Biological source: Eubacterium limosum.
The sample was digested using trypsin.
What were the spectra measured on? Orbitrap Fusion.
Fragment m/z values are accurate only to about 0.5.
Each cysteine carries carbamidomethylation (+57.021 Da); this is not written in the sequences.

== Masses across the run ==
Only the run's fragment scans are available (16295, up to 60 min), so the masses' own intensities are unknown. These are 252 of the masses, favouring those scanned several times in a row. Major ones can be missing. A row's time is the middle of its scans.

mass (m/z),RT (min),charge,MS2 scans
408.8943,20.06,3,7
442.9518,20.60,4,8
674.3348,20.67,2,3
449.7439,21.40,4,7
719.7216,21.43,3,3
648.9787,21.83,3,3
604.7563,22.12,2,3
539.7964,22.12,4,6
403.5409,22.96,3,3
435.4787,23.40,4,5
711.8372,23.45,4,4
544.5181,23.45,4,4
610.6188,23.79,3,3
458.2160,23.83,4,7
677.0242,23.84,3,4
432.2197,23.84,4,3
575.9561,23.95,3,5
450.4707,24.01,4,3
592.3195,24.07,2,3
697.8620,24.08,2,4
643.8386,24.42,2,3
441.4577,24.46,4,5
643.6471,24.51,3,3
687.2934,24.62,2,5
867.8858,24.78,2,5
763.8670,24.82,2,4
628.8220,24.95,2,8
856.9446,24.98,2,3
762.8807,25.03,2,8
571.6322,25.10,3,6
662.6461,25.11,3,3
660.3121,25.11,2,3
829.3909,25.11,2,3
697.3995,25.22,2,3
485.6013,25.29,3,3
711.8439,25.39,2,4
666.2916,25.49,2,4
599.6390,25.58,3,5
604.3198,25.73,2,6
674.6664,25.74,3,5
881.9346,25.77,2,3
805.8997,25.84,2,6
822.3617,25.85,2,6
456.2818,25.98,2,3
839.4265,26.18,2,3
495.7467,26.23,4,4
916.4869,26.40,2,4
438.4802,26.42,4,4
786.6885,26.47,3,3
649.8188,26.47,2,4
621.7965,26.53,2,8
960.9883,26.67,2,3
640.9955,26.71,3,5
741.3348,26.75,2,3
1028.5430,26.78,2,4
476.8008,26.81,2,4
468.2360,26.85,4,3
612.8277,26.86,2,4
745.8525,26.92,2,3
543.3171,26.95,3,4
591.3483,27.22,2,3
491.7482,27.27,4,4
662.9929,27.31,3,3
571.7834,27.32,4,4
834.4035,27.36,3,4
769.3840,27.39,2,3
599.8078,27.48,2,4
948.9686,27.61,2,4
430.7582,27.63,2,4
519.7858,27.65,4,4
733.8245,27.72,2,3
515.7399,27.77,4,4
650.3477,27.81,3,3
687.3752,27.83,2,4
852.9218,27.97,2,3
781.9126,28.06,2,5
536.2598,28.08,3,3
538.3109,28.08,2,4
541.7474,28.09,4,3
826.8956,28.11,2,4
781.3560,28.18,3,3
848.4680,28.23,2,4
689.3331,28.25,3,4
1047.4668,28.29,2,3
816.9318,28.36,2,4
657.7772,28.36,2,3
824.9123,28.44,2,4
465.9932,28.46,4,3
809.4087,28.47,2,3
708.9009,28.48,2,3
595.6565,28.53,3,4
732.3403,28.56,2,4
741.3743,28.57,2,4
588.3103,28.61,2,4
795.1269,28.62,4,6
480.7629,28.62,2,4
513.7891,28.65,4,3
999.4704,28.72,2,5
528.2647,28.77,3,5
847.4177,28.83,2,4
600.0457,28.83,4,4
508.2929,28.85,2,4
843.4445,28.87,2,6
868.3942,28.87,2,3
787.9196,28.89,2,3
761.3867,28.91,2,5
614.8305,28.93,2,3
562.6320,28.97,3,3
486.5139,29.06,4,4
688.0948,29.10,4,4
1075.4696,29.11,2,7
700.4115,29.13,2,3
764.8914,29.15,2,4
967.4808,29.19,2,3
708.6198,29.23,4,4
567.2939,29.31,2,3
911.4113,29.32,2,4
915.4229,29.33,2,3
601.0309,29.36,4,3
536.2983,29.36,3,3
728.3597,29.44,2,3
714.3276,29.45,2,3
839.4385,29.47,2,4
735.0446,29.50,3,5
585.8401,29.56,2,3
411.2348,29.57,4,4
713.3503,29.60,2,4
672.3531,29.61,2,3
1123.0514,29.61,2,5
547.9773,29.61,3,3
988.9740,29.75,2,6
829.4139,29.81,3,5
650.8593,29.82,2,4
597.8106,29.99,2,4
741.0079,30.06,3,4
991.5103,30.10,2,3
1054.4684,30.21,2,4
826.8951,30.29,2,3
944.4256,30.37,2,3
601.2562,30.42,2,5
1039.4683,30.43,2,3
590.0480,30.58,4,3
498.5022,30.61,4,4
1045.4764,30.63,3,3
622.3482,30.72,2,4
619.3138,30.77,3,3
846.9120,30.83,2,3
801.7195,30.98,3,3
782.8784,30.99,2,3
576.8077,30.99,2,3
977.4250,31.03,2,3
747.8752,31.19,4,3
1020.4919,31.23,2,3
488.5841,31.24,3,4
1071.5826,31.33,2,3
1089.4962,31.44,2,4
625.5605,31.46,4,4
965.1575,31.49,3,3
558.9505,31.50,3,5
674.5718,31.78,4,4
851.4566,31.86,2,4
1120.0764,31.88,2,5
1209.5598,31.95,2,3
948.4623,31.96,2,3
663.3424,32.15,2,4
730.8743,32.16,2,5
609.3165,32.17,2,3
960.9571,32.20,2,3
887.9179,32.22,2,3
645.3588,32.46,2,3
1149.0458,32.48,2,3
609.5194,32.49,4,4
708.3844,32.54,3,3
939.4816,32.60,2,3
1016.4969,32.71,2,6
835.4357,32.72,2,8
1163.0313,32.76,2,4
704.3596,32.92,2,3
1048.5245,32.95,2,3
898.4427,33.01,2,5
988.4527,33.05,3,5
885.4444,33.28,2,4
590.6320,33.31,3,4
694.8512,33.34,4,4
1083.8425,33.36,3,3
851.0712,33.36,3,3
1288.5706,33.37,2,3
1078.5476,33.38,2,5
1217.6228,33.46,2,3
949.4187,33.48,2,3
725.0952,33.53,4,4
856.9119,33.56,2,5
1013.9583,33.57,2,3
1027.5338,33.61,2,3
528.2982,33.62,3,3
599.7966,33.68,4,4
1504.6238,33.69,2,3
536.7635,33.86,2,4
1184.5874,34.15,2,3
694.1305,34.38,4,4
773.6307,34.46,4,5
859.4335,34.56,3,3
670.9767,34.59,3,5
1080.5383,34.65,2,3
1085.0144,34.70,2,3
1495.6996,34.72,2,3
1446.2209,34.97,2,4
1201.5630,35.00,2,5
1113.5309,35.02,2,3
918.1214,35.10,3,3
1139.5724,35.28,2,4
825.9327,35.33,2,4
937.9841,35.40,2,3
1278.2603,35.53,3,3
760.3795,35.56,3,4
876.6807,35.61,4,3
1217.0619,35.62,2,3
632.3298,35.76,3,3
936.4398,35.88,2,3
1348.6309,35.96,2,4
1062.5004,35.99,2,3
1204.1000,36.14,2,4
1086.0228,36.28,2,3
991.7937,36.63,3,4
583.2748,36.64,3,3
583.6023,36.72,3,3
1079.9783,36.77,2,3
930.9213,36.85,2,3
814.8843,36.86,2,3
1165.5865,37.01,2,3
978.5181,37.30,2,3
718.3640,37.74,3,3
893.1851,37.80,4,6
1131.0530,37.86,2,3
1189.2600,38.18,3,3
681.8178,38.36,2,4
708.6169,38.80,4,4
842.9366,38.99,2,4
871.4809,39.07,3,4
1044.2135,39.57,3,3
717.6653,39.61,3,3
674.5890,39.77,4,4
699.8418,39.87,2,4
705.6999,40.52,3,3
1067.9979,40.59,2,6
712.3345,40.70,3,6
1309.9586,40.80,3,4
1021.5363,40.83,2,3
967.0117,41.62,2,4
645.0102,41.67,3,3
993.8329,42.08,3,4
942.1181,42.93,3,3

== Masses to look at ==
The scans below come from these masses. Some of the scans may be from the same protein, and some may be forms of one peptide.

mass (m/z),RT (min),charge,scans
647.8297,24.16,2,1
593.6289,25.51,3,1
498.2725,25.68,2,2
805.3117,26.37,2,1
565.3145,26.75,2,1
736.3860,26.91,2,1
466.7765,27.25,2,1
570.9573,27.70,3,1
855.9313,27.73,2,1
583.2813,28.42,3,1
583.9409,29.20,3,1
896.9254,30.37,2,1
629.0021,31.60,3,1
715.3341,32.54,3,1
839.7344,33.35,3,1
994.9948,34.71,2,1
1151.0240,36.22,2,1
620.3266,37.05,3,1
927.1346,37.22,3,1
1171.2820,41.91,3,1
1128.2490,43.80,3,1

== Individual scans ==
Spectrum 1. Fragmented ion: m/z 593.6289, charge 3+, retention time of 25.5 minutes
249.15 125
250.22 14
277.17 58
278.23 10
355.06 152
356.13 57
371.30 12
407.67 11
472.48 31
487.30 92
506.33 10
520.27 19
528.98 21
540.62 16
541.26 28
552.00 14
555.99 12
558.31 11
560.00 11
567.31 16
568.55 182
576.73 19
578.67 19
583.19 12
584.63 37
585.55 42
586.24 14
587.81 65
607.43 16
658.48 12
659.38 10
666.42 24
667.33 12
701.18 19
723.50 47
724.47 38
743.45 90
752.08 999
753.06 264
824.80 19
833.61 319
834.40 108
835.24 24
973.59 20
Assignment: IYGNTQHEIFNESVK (0.99)
Protein: Lysophospholipase (PTZ04_13230, A0ABT5UQI2)
Peak annotations: {"a(2)": 249.15, "b(2)": 277.17, "b(8)^2": 472.48, "b(9)^2": 528.98, "p-H2O^3": 587.81, "y(11)^2": 666.42, "y(13)^2": 752.08, "y(14)^2": 833.61}

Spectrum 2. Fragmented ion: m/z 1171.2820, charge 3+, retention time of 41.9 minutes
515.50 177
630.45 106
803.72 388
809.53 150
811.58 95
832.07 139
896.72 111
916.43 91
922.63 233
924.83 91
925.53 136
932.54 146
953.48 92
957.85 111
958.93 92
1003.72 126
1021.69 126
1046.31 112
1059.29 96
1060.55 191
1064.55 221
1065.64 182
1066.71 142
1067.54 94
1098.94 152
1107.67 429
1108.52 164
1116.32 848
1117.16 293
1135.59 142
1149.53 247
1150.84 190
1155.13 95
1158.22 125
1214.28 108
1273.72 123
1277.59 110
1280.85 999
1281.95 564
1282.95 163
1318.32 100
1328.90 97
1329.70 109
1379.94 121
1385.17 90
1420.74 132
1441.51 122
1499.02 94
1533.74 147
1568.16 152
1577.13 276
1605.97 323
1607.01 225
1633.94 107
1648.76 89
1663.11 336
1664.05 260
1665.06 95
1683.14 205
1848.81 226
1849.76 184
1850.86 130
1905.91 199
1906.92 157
Assignment: KDFAENEMVENLLDAEGPEVLPITLIDGVLVK with an M+1 precursor (0.99)
Protein: Arsenic metallochaperone ArsD family protein (PTZ04_16250, A0ABT5US83)
Peak annotations: {"y(5)": 515.50, "y(6)": 630.45, "y(15)^2": 803.72, "y(16)^2": 832.07, "y(17)^2": 896.72, "b(16)^2": 924.83, "y(18)^2": 932.54, "b(17)^2": 953.48, "y(20)^2": 1046.31, "b(9)": 1064.55, "b(9)+i": 1065.64, "b(20)^2": 1116.32, "y(22)-H2O^2 or y(11)-NH3": 1150.84, "y(24)^2": 1273.72, "b(23)^2": 1277.59, "y(12)": 1280.85, "y(12)+i": 1281.95, "y(13)": 1379.94, "b(25)^2": 1385.17, "b(12)": 1420.74, "b(26)^2": 1441.51, "b(27)^2": 1499.02, "b(13)": 1533.74, "b(29)^2": 1577.13, "y(15)": 1605.97, "y(15)+i": 1607.01, "b(14)": 1648.76, "y(16)": 1663.11, "y(16)+i": 1664.05, "b(31)^2 or y(31)-H2O^2": 1683.14, "b(16)": 1848.81, "b(16)+i": 1849.76, "b(17)": 1905.91, "b(17)+i": 1906.92}

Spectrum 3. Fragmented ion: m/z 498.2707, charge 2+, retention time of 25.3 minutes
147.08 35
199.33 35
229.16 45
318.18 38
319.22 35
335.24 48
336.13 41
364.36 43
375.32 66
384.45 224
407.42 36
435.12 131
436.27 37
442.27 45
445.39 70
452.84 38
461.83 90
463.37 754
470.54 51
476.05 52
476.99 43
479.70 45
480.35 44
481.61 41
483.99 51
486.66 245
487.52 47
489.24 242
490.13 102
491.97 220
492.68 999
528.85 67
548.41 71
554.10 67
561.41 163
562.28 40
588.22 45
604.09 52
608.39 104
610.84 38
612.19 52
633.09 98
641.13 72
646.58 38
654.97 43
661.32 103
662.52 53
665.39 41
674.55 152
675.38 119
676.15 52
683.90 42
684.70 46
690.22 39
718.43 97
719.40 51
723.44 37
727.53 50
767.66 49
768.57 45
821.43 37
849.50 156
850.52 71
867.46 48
Assignment: RYDIIGMK (0.99)
Protein: Arsenic metallochaperone ArsD family protein (PTZ04_16250, A0ABT5US83)
Peak annotations: {"y(1)": 147.08, "y(3)-NH3": 318.18, "y(3)": 335.24, "b(3)": 435.12, "b(3)+i": 436.27, "p-H2O^2": 489.24, "b(4)": 548.41, "y(5)": 561.41, "y(5)+i": 562.28, "b(5)": 661.32, "b(6)": 718.43, "b(6)+i": 719.40, "b(7)": 849.50, "b(7)+i": 850.52}

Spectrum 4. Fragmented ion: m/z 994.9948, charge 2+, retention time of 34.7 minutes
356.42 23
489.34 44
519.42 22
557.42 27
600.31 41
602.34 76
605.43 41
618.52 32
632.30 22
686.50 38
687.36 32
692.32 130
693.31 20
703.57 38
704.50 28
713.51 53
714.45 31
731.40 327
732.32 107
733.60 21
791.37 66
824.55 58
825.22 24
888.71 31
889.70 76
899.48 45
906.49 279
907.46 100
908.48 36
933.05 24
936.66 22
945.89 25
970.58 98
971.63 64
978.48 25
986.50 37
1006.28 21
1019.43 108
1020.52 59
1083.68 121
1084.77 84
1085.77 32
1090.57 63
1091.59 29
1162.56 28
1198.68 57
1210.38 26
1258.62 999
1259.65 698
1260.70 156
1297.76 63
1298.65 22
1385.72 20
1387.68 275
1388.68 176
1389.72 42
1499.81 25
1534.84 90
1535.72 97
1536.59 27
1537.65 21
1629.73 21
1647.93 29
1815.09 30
Assignment: VLELFEPAAIDVSDEDAR (0.99)
Protein: Arsenic metallochaperone ArsD family protein (PTZ04_16250, A0ABT5US83)
Peak annotations: {"b(5)": 602.34, "y(5)": 605.43, "y(6)": 692.32, "y(6)+i": 693.31, "a(6)": 703.57, "b(6)-H2O": 713.51, "b(6)": 731.40, "b(6)+i": 732.32, "y(7)": 791.37, "y(15)^2": 824.55, "b(8)": 899.48, "y(8)": 906.49, "y(8)+i": 907.46, "b(9)": 970.58, "b(9)+i": 971.63, "y(9)": 1019.43, "y(9)+i": 1020.52, "b(10)": 1083.68, "b(10)+i": 1084.77, "y(10)": 1090.57, "y(10)+i": 1091.59, "b(11)": 1198.68, "y(12)": 1258.62, "y(12)+i": 1259.65, "b(12)": 1297.76, "b(12)+i": 1298.65, "y(13)": 1387.68, "y(13)+i": 1388.68, "b(14)": 1499.81, "y(14)": 1534.84, "y(14)+i": 1535.72, "y(15)-H2O": 1629.73, "y(15)": 1647.93}

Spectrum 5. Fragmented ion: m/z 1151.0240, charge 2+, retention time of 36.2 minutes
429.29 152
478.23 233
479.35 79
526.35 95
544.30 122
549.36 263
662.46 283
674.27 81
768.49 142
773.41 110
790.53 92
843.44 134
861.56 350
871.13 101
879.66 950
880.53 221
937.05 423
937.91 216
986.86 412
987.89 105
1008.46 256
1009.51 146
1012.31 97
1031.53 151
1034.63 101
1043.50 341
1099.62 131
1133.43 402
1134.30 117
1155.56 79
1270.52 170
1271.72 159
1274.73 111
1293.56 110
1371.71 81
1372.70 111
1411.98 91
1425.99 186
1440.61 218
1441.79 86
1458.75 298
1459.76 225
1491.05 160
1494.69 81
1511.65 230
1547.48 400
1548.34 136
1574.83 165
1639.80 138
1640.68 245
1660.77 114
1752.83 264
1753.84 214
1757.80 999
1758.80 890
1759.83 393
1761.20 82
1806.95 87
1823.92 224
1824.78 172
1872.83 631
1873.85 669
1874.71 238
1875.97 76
Assignment: DTLVDPSDSTDFFAQIASEDK (0.99)
Protein: Lysophospholipase (PTZ04_13230, A0ABT5UQI2)
Peak annotations: {"b(4)": 429.29, "y(4)": 478.23, "y(4)+i": 479.35, "b(5)-H2O": 526.35, "b(5)": 544.30, "y(5)": 549.36, "y(6)": 662.46, "y(7)-NH3": 773.41, "y(7)": 790.53, "b(8)": 843.44, "y(8)": 861.56, "y(16)^2": 879.66, "y(17)^2": 937.05, "y(18)^2": 986.86, "y(9)": 1008.46, "y(9)+i": 1009.51, "b(10)": 1031.53, "y(10)": 1155.56, "y(11)": 1270.52, "y(11)+i": 1271.72, "b(12)": 1293.56, "y(12)": 1371.71, "b(13)": 1440.61, "b(13)+i": 1441.79, "y(13)": 1458.75, "y(13)+i": 1459.76, "b(14)": 1511.65, "b(15)": 1639.80, "y(15)": 1660.77, "b(16)": 1752.83, "b(16)+i": 1753.84, "y(16)": 1757.80, "y(16)+i": 1758.80, "b(17)": 1823.92, "b(17)+i": 1824.78, "y(17)": 1872.83, "y(17)+i": 1873.85}

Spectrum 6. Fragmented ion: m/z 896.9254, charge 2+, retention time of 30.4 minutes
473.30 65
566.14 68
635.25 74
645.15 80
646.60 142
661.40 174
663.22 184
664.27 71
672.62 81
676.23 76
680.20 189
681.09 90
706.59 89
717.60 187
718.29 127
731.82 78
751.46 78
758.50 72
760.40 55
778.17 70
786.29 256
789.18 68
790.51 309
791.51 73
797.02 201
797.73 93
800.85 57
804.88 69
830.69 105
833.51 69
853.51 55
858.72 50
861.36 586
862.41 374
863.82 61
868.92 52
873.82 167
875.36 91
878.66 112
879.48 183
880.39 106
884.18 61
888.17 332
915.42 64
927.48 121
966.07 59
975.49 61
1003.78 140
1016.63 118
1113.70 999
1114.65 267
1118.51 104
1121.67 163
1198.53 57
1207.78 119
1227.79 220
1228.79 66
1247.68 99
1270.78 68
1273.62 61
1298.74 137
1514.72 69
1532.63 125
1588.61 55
Assignment: AEMYANPLLDENAVDK (0.99)
Protein: Uncharacterized protein (B2M23_17510, A0AAC9QWT1)
Peak annotations: {"b(6)-NH3": 663.22, "b(6)-NH3+i": 664.27, "b(7)-NH3": 760.40, "y(7)": 790.51, "y(7)+i": 791.51, "y(14)^2": 797.02, "y(15)^2": 861.36, "p-H2O^2": 888.17, "y(9)": 1016.63, "y(10)": 1113.70, "y(10)+i": 1114.65, "b(10)": 1118.51, "y(11)": 1227.79, "y(11)+i": 1228.79, "b(11)": 1247.68, "y(12)": 1298.74, "b(14)-NH3": 1514.72}

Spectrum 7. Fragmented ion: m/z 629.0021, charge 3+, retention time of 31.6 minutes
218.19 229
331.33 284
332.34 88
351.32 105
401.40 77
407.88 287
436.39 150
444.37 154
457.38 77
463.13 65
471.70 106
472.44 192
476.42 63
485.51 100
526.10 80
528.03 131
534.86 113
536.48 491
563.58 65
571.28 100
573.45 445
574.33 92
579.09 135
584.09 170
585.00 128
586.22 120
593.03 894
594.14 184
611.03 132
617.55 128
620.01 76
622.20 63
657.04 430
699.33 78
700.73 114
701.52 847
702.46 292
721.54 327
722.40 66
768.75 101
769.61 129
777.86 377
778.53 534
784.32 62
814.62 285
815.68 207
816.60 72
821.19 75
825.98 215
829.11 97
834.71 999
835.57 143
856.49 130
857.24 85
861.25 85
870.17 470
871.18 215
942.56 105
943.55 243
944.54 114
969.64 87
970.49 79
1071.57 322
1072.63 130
Assignment: DNKVELGDAEIQEIIAK (0.99)
Protein: Aspartyl-tRNA amidotransferase (B2M23_12265, A0A0U3EDA4)
Peak annotations: {"y(2)": 218.19, "y(3)": 331.33, "y(6)^2": 351.32, "y(7)^2": 407.88, "b(8)^2": 436.39, "y(4)": 444.37, "b(4)": 457.38, "b(9)^2": 471.70, "b(10)^2": 536.48, "y(5)": 573.45, "y(5)+i": 574.33, "b(11)^2": 593.03, "b(12)^2": 657.04, "b(6)": 699.33, "y(6)": 701.52, "y(6)+i": 702.46, "b(13)^2": 721.54, "b(14)^2": 777.86, "y(7)": 814.62, "b(15)^2": 834.71, "b(16)-H2O^2": 861.25, "b(16)^2": 870.17, "b(9)": 942.56, "y(8)": 943.55, "y(8)+i": 944.54, "b(10)": 1071.57, "b(10)+i": 1072.63}

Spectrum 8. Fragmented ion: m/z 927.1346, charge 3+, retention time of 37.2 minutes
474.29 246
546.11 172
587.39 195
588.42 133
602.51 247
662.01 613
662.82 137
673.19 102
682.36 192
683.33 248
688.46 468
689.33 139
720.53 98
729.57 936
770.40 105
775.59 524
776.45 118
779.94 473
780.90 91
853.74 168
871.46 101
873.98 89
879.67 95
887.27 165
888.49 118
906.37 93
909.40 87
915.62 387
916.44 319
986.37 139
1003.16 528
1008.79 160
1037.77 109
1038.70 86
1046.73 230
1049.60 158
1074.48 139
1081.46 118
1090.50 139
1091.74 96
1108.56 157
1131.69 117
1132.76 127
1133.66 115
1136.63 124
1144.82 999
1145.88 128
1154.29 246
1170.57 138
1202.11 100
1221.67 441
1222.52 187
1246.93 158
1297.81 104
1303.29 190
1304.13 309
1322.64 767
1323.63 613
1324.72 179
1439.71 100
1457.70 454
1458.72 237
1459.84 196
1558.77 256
Assignment: PAPASEEPVETLTPDLDEISTLDALR (0.90)
Protein: Flotillin family protein (B2M23_17155, A0AAC9QX03)
Peak annotations: {"y(4)": 474.29, "y(5)": 587.39, "b(13)^2": 662.01, "b(7)": 682.36, "y(6)": 688.46, "y(6)+i": 689.33, "y(13)-H2O^2": 720.53, "y(13)^2": 729.57, "y(7)": 775.59, "y(7)+i": 776.45, "y(14)^2": 779.94, "y(16)^2": 887.27, "b(19)^2": 1003.16, "b(20)-H2O^2": 1037.77, "b(20)^2": 1046.73, "y(19)^2": 1049.60, "b(11)-H2O": 1090.50, "b(11)": 1108.56, "y(10)": 1132.76, "y(10)+i": 1133.66, "b(22)-H2O^2": 1144.82, "b(23)-H2O^2": 1202.11, "b(12)": 1221.67, "b(12)+i": 1222.52, "b(24)^2": 1246.93, "b(25)^2": 1303.29, "b(13)": 1322.64, "b(13)+i": 1323.63, "y(13)": 1457.70, "y(13)+i": 1458.72, "y(14)": 1558.77}

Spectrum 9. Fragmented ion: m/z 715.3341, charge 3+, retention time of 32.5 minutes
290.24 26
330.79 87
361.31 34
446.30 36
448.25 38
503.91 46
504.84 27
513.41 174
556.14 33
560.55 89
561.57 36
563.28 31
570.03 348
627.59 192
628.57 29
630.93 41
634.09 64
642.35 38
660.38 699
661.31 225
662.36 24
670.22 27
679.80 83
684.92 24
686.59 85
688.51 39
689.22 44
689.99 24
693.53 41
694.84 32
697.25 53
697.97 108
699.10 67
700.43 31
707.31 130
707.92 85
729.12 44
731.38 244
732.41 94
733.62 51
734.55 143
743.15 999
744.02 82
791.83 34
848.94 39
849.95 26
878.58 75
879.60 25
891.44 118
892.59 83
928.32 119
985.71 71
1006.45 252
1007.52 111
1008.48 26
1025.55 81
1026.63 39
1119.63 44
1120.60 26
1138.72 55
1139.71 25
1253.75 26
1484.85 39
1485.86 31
Assignment: NRPSYLFFIDCAPDSADR (0.99)
Protein: DUF111 family protein (B2M23_11050, A0AAC9W3G2)
Peak annotations: {"y(2)": 290.24, "y(6)^2": 330.79, "y(3)": 361.31, "y(8)^2": 446.30, "y(4)": 448.25, "y(9)^2": 503.91, "b(8)^2": 513.41, "y(10)^2": 560.55, "y(5)": 563.28, "b(9)^2": 570.03, "b(10)^2": 627.59, "y(11)^2": 634.09, "y(6)-H2O": 642.35, "y(6)": 660.38, "y(6)+i": 661.31, "y(12)^2 or b(11)^2": 707.31, "y(7)": 731.38, "y(7)+i": 732.41, "b(12)^2": 743.15, "b(14)^2": 848.94, "b(7)": 878.58, "b(7)+i": 879.60, "y(8)": 891.44, "b(16)^2": 928.32, "b(17)^2": 985.71, "y(9)": 1006.45, "b(8)": 1025.55, "b(8)+i": 1026.63, "y(10)": 1119.63, "b(9)": 1138.72, "b(9)+i": 1139.71, "b(10)": 1253.75, "b(12)": 1484.85, "b(12)+i": 1485.86}

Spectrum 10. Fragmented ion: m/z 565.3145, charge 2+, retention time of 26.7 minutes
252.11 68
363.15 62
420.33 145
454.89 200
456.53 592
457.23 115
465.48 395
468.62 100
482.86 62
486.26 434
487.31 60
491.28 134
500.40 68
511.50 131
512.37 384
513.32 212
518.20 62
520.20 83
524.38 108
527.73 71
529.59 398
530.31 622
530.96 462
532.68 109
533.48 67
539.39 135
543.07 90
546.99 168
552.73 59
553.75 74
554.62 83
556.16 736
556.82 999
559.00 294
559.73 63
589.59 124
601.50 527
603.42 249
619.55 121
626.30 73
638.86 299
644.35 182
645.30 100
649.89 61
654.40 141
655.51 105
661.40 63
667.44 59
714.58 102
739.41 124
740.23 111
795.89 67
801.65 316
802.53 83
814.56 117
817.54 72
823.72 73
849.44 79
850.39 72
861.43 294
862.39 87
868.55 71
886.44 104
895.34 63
Assignment: ISQSLDPLTR (0.99)
Protein: Lysophospholipase (PTZ04_13230, A0ABT5UQI2)
Peak annotations: {"y(8)^2": 465.48, "y(4)": 486.26, "y(4)+i": 487.31, "b(5)-H2O": 511.50, "b(5)": 529.59, "p-H2O^2": 556.16, "y(5)": 601.50, "b(6)": 644.35, "b(6)+i": 645.30, "y(6)": 714.58, "y(7)": 801.65, "y(7)+i": 802.53}

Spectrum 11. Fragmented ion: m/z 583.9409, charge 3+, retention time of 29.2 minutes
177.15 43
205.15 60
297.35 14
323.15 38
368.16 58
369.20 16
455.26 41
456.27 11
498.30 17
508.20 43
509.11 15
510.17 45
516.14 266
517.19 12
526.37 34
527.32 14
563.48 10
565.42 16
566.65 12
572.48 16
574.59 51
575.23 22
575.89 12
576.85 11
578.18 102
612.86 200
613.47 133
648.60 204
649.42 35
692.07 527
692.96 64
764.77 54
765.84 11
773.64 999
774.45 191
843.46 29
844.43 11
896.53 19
Assignment: GFYSAPDEITEDLHR (0.90)
Protein: Lysophospholipase (PTZ04_13230, A0ABT5UQI2)
Peak annotations: {"a(2)": 177.15, "b(2)": 205.15, "b(3)": 368.16, "b(3)+i": 369.20, "b(4)": 455.26, "b(4)+i": 456.27, "b(5)-H2O": 508.20, "b(5)-H2O+i": 509.11, "y(13)^3": 516.14, "b(5)": 526.37, "b(5)+i": 527.32, "p-H2O^3": 578.18, "y(10)^2": 612.86, "y(11)^2": 648.60, "y(12)^2": 692.07, "y(13)^2": 773.64}

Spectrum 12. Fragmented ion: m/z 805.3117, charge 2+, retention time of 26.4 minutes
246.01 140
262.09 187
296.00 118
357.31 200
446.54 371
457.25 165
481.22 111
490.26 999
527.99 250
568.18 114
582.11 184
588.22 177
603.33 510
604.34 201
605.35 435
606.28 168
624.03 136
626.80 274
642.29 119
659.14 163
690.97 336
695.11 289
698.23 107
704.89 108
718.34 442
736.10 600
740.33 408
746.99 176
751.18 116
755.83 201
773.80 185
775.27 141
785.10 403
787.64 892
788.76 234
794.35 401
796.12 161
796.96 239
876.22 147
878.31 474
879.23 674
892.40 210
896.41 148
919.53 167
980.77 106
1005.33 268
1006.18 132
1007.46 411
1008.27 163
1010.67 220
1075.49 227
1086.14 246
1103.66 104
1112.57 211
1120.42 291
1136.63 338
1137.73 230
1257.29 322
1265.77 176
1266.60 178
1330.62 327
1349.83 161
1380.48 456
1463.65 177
Assignment: DNDEEECLDDLDK (0.99)
Protein: tRNA(Ile2) 2-agmatinylcytidine synthetase (PTZ04_19125, A0ABT5UVI6)
Peak annotations: {"y(2)": 262.09, "y(3)-H2O": 357.31, "b(4)-NH3": 457.25, "y(4)": 490.26, "y(5)-NH3": 588.22, "b(5)": 603.33, "b(5)+i": 604.34, "y(5)": 605.35, "y(5)+i": 606.28, "y(11)^2": 690.97, "y(6)": 718.34, "y(7)": 878.31, "b(7)": 892.40, "b(8)": 1005.33, "b(8)+i": 1006.18, "y(8)": 1007.46, "y(8)+i": 1008.27, "b(9)": 1120.42, "y(9)": 1136.63, "y(9)+i": 1137.73, "y(11)": 1380.48, "b(12)": 1463.65}

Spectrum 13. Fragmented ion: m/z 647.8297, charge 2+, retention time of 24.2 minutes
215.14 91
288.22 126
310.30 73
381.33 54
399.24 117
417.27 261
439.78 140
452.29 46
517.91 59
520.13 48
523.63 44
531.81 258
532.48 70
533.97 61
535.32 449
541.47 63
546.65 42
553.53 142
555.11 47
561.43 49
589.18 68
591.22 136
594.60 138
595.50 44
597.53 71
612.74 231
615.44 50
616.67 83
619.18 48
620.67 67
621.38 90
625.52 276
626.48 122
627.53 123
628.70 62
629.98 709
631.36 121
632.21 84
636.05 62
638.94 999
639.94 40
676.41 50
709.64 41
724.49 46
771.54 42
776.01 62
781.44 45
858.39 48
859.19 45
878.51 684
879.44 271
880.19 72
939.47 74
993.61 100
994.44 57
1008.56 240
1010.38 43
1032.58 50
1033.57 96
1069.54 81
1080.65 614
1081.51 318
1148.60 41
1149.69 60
Assignment: LTSDPEVTAAYK (0.99)
Protein: Lysophospholipase (PTZ04_13230, A0ABT5UQI2)
Peak annotations: {"b(2)": 215.14, "y(2)": 310.30, "y(3)": 381.33, "b(4)-H2O": 399.24, "b(4)": 417.27, "y(8)^2": 439.78, "y(4)": 452.29, "y(10)-H2O^2": 531.81, "y(5)": 553.53, "a(6)": 615.44, "p-H2O^2": 638.94, "b(7)-H2O": 724.49, "y(7)": 781.44, "y(8)": 878.51, "y(8)+i": 879.44, "y(9)": 993.61, "y(9)+i": 994.44, "y(10)": 1080.65, "y(10)+i": 1081.51, "b(11)": 1148.60}

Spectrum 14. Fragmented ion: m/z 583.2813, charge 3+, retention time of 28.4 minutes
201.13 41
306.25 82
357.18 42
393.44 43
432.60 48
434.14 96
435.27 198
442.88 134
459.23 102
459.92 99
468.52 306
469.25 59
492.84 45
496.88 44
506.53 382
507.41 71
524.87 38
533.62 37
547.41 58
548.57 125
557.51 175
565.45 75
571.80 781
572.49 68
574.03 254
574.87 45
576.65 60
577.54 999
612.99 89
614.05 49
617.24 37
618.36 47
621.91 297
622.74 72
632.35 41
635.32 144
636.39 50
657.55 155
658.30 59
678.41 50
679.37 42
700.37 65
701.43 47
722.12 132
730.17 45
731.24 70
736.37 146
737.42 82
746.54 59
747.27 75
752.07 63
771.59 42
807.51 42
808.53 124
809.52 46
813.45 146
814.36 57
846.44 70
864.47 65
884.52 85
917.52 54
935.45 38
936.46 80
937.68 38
Assignment: AERDDLIAQTEAEMR (0.99)
Protein: Aspartyl-tRNA amidotransferase (B2M23_12265, A0A0U3EDA4)
Peak annotations: {"b(2)": 201.13, "y(2)": 306.25, "b(3)": 357.18, "y(3)": 435.27, "b(8)^2": 442.88, "y(8)-H2O^2": 459.23, "y(8)^2": 468.52, "b(9)^2 or y(4)": 506.53, "y(9)^2": 524.87, "b(10)-H2O^2": 548.57, "b(10)^2": 557.51, "p-H2O^3": 577.54, "b(11)-H2O^2": 612.99, "y(5)-NH3": 618.36, "b(11)^2": 621.91, "y(5)": 635.32, "y(5)+i": 636.39, "b(12)^2": 657.55, "b(6)": 700.37, "b(13)^2": 722.12, "y(6)": 736.37, "y(6)+i": 737.42, "b(7)": 813.45, "b(7)+i": 814.36, "y(7)-H2O": 846.44, "y(7)": 864.47, "b(8)": 884.52, "y(8)-H2O": 917.52, "y(8)": 935.45}

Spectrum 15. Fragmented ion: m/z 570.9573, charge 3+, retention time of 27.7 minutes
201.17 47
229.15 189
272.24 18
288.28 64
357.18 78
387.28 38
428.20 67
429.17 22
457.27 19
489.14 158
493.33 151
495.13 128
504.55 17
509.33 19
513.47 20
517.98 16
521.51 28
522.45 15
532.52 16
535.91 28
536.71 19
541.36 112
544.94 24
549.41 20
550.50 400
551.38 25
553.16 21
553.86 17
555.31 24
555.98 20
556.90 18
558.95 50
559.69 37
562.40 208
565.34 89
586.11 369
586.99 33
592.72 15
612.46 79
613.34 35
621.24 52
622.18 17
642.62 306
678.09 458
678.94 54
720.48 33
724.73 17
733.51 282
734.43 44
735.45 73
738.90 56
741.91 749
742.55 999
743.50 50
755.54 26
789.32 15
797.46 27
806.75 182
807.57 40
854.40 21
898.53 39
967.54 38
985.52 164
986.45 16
Assignment: VEQAIAGELTSGGWHR (0.99)
Protein: DUF111 family protein (B2M23_11050, A0AAC9W3G2)
Peak annotations: {"a(2)": 201.17, "b(2)": 229.15, "b(3)": 357.18, "b(4)": 428.20, "b(4)+i": 429.17, "y(14)-H2O^3": 489.14, "y(14)^3": 495.13, "b(5)": 541.36, "y(10)^2 or b(11)^2": 550.50, "y(4)": 555.31, "p-H2O^3": 565.34, "y(11)^2": 586.11, "y(12)^2": 642.62, "y(13)^2": 678.09, "y(14)^2": 741.91, "y(15)-H2O^2": 797.46, "y(15)^2": 806.75}

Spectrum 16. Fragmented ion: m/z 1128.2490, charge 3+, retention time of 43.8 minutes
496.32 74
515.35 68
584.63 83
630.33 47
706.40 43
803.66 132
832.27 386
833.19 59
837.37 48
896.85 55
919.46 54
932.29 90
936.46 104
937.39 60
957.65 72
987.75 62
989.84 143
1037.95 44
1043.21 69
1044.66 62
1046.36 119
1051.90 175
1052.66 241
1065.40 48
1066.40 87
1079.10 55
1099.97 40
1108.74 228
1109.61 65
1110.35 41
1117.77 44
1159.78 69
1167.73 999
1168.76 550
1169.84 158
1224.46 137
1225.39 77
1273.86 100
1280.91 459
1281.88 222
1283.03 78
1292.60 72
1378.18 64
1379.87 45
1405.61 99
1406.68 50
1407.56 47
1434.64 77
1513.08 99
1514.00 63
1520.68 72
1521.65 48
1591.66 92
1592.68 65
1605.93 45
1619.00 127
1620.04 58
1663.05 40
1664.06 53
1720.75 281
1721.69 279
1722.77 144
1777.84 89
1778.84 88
Assignment: DFAENEMVENLLDAEGPEVLPITLIDGVLVK (0.99)
Protein: Arsenic metallochaperone ArsD family protein (PTZ04_16250, A0ABT5US83)
Peak annotations: {"y(5)": 515.35, "y(11)^2": 584.63, "y(6)": 630.33, "b(6)": 706.40, "y(15)^2": 803.66, "y(16)^2": 832.27, "b(7)": 837.37, "b(8)-NH3": 919.46, "y(18)^2": 932.29, "b(8)": 936.46, "b(8)+i": 937.39, "y(9)": 957.65, "y(19)^2": 989.84, "y(20)^2": 1046.36, "b(19)^2": 1051.90, "y(10)-H2O": 1052.66, "b(9)": 1065.40, "b(20)^2": 1108.74, "y(22)^2": 1159.78, "y(11)": 1167.73, "y(11)+i": 1168.76, "y(23)^2": 1224.46, "y(24)^2": 1273.86, "y(12)": 1280.91, "y(12)+i": 1281.88, "b(11)": 1292.60, "y(13)": 1379.87, "b(12)": 1405.61, "b(12)+i": 1406.68, "b(26)^2": 1434.64, "b(28)^2": 1513.08, "b(13)": 1520.68, "b(13)+i": 1521.65, "b(14)": 1591.66, "b(14)+i": 1592.68, "y(15)": 1605.93, "b(30)^2": 1619.00, "y(16)": 1663.05, "b(15)": 1720.75, "b(15)+i": 1721.69, "b(16)": 1777.84, "b(16)+i": 1778.84}

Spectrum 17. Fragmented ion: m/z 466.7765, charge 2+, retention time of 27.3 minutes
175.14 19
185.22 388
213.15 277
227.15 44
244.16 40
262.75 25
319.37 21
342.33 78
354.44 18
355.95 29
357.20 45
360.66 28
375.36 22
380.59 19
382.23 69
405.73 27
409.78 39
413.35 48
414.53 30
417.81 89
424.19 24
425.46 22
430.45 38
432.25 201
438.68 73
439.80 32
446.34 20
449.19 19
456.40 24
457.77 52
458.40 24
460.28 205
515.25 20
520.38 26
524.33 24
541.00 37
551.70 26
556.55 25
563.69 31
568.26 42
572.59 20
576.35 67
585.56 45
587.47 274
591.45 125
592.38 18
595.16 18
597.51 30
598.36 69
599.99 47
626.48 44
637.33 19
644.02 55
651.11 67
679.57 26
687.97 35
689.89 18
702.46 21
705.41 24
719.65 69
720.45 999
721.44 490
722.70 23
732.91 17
Assignment: VIEAYLPK (0.99)
Protein: Aspartyl-tRNA amidotransferase (B2M23_12265, A0A0U3EDA4)
Peak annotations: {"a(2)": 185.22, "b(2)": 213.15, "y(2)-NH3": 227.15, "y(2)": 244.16, "b(3)": 342.33, "y(3)": 357.20, "b(4)": 413.35, "y(4)": 520.38, "b(5)": 576.35, "y(5)": 591.45, "y(5)+i": 592.38, "y(6)-H2O": 702.46, "y(6)": 720.45, "y(6)+i": 721.44}

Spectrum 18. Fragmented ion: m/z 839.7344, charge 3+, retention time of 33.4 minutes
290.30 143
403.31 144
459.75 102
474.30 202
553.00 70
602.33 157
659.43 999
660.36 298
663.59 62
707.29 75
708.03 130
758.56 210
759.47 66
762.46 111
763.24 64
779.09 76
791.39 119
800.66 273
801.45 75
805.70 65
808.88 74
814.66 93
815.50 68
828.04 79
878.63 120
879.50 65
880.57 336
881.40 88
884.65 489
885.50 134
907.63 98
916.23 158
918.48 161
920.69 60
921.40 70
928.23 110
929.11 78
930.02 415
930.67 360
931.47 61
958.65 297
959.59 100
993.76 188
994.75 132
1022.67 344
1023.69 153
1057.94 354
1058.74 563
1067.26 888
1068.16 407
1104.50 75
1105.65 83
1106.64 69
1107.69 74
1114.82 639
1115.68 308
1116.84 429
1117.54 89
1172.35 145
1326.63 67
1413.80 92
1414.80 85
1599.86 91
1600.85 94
Assignment: DGLVFMVQADHLSGECVGQAIDR (0.99)
Protein: DUF111 family protein (B2M23_11050, A0AAC9W3G2)
Peak annotations: {"y(2)": 290.30, "y(3)": 403.31, "y(8)^2": 459.75, "y(4)": 474.30, "y(10)^2": 553.00, "y(5)": 602.33, "y(6)": 659.43, "y(6)+i": 660.36, "b(13)^2": 707.29, "y(7)": 758.56, "y(7)+i": 759.47, "b(7)": 762.46, "y(14)^2": 779.09, "b(15)-H2O^2": 791.39, "b(15)^2": 800.66, "y(15)^2": 814.66, "y(16)^2": 878.63, "b(16)^2": 880.57, "y(8)": 918.48, "y(17)^2": 928.23, "b(17)^2": 930.02, "b(18)^2": 958.65, "y(18)^2": 993.76, "b(19)^2": 1022.67, "b(20)^2": 1057.94, "y(19)^2": 1067.26, "y(10)": 1104.50, "b(21)-H2O^2": 1105.65, "y(20)-H2O^2": 1107.69, "b(21)^2": 1114.82, "y(20)^2": 1116.84, "b(22)^2": 1172.35, "b(12)": 1326.63, "b(13)": 1413.80, "b(13)+i": 1414.80, "b(15)": 1599.86, "b(15)+i": 1600.85}

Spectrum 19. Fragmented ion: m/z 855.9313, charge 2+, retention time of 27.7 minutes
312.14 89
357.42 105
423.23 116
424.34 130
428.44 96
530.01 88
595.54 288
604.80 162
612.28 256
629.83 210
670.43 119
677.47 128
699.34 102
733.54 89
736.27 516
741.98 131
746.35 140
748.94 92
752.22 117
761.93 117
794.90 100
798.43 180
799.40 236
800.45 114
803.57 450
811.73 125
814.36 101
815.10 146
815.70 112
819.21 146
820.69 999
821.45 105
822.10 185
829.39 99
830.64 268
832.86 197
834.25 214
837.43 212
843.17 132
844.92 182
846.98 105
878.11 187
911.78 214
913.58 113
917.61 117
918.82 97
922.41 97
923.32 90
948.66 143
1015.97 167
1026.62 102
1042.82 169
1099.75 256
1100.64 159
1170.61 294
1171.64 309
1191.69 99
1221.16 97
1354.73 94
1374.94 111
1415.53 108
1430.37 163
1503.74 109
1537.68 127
The same neutral mass as scan 15, at another charge and at about the same time. Recurring here: that scan's b(3), b(4) and y(14)^2.
Assignment: VEQAIAGELTSGGWHR (0.99)
Protein: DUF111 family protein (B2M23_11050, A0AAC9W3G2)
Peak annotations: {"y(2)": 312.14, "b(3)": 357.42, "b(4)": 428.44, "y(5) or b(6)": 612.28, "y(6)": 699.34, "y(14)^2": 741.98, "b(8)": 798.43, "p-H2O^2": 846.98, "b(9)": 911.78, "y(8)": 913.58, "y(9)": 1042.82, "b(11) or y(10)": 1099.75, "y(11)": 1170.61, "y(13)": 1354.73}

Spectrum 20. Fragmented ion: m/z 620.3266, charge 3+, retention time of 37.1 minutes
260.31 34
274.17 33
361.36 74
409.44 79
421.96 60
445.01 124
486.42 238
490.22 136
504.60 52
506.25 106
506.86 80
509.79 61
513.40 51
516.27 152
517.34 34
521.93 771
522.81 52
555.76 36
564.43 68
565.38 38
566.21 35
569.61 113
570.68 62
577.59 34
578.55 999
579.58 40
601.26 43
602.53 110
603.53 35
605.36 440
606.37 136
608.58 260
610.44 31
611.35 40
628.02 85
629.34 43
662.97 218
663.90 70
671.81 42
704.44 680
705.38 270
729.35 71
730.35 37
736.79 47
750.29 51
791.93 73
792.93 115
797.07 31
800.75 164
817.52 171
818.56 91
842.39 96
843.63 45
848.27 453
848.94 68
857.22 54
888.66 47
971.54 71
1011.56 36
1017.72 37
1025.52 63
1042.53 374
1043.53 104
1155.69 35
Assignment: QLTQEEIEAIVDETIK (0.99)
Protein: Aspartyl-tRNA amidotransferase (B2M23_12265, A0A0U3EDA4)
Peak annotations: {"y(2)": 260.31, "y(3)": 361.36, "y(8)^2": 445.01, "b(8)^2": 486.42, "y(4)": 490.22, "b(9)^2": 521.93, "b(10)-H2O^2": 569.61, "b(10)^2": 578.55, "y(5)": 605.36, "y(5)+i": 606.37, "b(11)^2": 628.02, "y(6)": 704.44, "y(6)+i": 705.38, "b(6)": 729.35, "b(6)+i": 730.35, "b(14)^2 or y(14)-H2O^2": 800.75, "y(7)": 817.52, "y(7)+i": 818.56, "b(7)": 842.39, "b(15)-H2O^2": 848.27, "y(8)": 888.66, "b(8)": 971.54, "y(9)": 1017.72, "b(9)-NH3": 1025.52, "b(9)": 1042.53, "b(9)+i": 1043.53, "b(10)": 1155.69}

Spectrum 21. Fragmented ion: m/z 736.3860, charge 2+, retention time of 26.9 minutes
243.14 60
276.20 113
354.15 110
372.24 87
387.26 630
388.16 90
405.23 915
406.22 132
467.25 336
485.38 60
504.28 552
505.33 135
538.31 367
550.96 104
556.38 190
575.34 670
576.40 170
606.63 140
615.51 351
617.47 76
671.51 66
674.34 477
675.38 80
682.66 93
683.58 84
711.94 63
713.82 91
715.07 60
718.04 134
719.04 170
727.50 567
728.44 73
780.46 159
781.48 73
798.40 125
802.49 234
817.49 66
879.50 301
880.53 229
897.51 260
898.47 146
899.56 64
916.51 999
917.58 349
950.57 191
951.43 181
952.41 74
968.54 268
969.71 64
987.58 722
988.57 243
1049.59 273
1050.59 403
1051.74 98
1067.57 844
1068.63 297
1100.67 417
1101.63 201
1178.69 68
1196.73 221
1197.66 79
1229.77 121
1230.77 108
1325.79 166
Assignment: EIELANQVAVEEK (0.99)
Protein: Flotillin family protein (B2M23_17155, A0AAC9QX03)
Peak annotations: {"b(2)": 243.14, "y(2)": 276.20, "b(3)-H2O": 354.15, "b(3)": 372.24, "y(3)-H2O": 387.26, "y(3)": 405.23, "y(3)+i": 406.22, "b(4)-H2O": 467.25, "b(4)": 485.38, "y(4)": 504.28, "y(4)+i": 505.33, "b(5)-H2O": 538.31, "y(10)^2": 550.96, "b(5)": 556.38, "y(5)": 575.34, "y(5)+i": 576.40, "y(11)^2": 615.51, "y(6)": 674.34, "y(6)+i": 675.38, "p-H2O^2": 727.50, "b(7)-H2O": 780.46, "b(7)": 798.40, "y(7)": 802.49, "b(8)-H2O": 879.50, "b(8)": 897.51, "y(8)": 916.51, "y(8)+i": 917.58, "b(9)-H2O": 950.57, "b(9)": 968.54, "b(9)+i": 969.71, "y(9)": 987.58, "y(9)+i": 988.57, "b(10)-H2O": 1049.59, "b(10)-NH3": 1050.59, "b(10)-NH3+i": 1051.74, "b(10)": 1067.57, "b(10)+i": 1068.63, "y(10)": 1100.67, "y(10)+i": 1101.63, "b(11)-H2O": 1178.69, "b(11)": 1196.73, "b(11)+i": 1197.66, "y(11)": 1229.77, "y(11)+i": 1230.77, "b(12)": 1325.79}

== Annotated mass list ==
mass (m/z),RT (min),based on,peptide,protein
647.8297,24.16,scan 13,LTSDPEVTAAYK,Lysophospholipase (A0ABT5UQI2)
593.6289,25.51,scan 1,IYGNTQHEIFNESVK,Lysophospholipase (A0ABT5UQI2)
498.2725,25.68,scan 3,RYDIIGMK,Arsenic metallochaperone ArsD family protein (A0ABT5US83)
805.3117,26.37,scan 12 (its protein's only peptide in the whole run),DNDEEECLDDLDK,tRNA(Ile2) 2-agmatinylcytidine synthetase (A0ABT5UVI6) (rests on one peptide)
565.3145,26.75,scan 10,ISQSLDPLTR,Lysophospholipase (A0ABT5UQI2)
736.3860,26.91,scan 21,EIELANQVAVEEK,Flotillin family protein (A0AAC9QX03)
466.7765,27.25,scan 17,VIEAYLPK,Aspartyl-tRNA amidotransferase (A0A0U3EDA4)
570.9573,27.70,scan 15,VEQAIAGELTSGGWHR,DUF111 family protein (A0AAC9W3G2)
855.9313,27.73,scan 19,VEQAIAGELTSGGWHR,DUF111 family protein (A0AAC9W3G2)
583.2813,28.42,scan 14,AERDDLIAQTEAEMR,Aspartyl-tRNA amidotransferase (A0A0U3EDA4)
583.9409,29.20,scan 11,GFYSAPDEITEDLHR,Lysophospholipase (A0ABT5UQI2)
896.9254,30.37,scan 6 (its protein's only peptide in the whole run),AEMYANPLLDENAVDK,Uncharacterized protein (A0AAC9QWT1) (rests on one peptide)
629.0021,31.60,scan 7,DNKVELGDAEIQEIIAK,Aspartyl-tRNA amidotransferase (A0A0U3EDA4)
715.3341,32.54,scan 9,NRPSYLFFIDCAPDSADR,DUF111 family protein (A0AAC9W3G2)
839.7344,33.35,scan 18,DGLVFMVQADHLSGECVGQAIDR,DUF111 family protein (A0AAC9W3G2)
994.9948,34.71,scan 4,VLELFEPAAIDVSDEDAR,Arsenic metallochaperone ArsD family protein (A0ABT5US83)
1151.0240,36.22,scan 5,DTLVDPSDSTDFFAQIASEDK,Lysophospholipase (A0ABT5UQI2)
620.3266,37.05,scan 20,QLTQEEIEAIVDETIK,Aspartyl-tRNA amidotransferase (A0A0U3EDA4)
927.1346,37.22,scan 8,PAPASEEPVETLTPDLDEISTLDALR,Flotillin family protein (A0AAC9QX03)
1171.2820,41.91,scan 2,KDFAENEMVENLLDAEGPEVLPITLIDGVLVK with an M+1 precursor,Arsenic metallochaperone ArsD family protein (A0ABT5US83)
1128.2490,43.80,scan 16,DFAENEMVENLLDAEGPEVLPITLIDGVLVK,Arsenic metallochaperone ArsD family protein (A0ABT5US83)

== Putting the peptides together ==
- Scans 1, 5, 10, 11 and 13: 5 peptides of Lysophospholipase (PTZ04_13230, A0ABT5UQI2). These scans cover residues 75-89, 146-155, 164-175, 217-237 and 241-255 of its 270 residues.
- Scans 2, 3, 4 and 16: 4 peptides of Arsenic metallochaperone ArsD family protein (PTZ04_16250, A0ABT5US83). These scans cover residues 3-20 and 37-76 of its 120 residues.
- Scans 7, 14, 17 and 20: 4 peptides of Aspartyl-tRNA amidotransferase (B2M23_12265, A0A0U3EDA4). These scans cover residues 39-55 and 70-108 of its 147 residues.
- Scans 8 and 21: 2 peptides of Flotillin family protein (B2M23_17155, A0AAC9QX03). These scans cover residues 234-246 and 475-500 of its 516 residues.
- Scans 9, 15, 18 and 19: 3 peptides of DUF111 family protein (B2M23_11050, A0AAC9W3G2). These scans cover residues 7-29 and 48-81 of its 166 residues.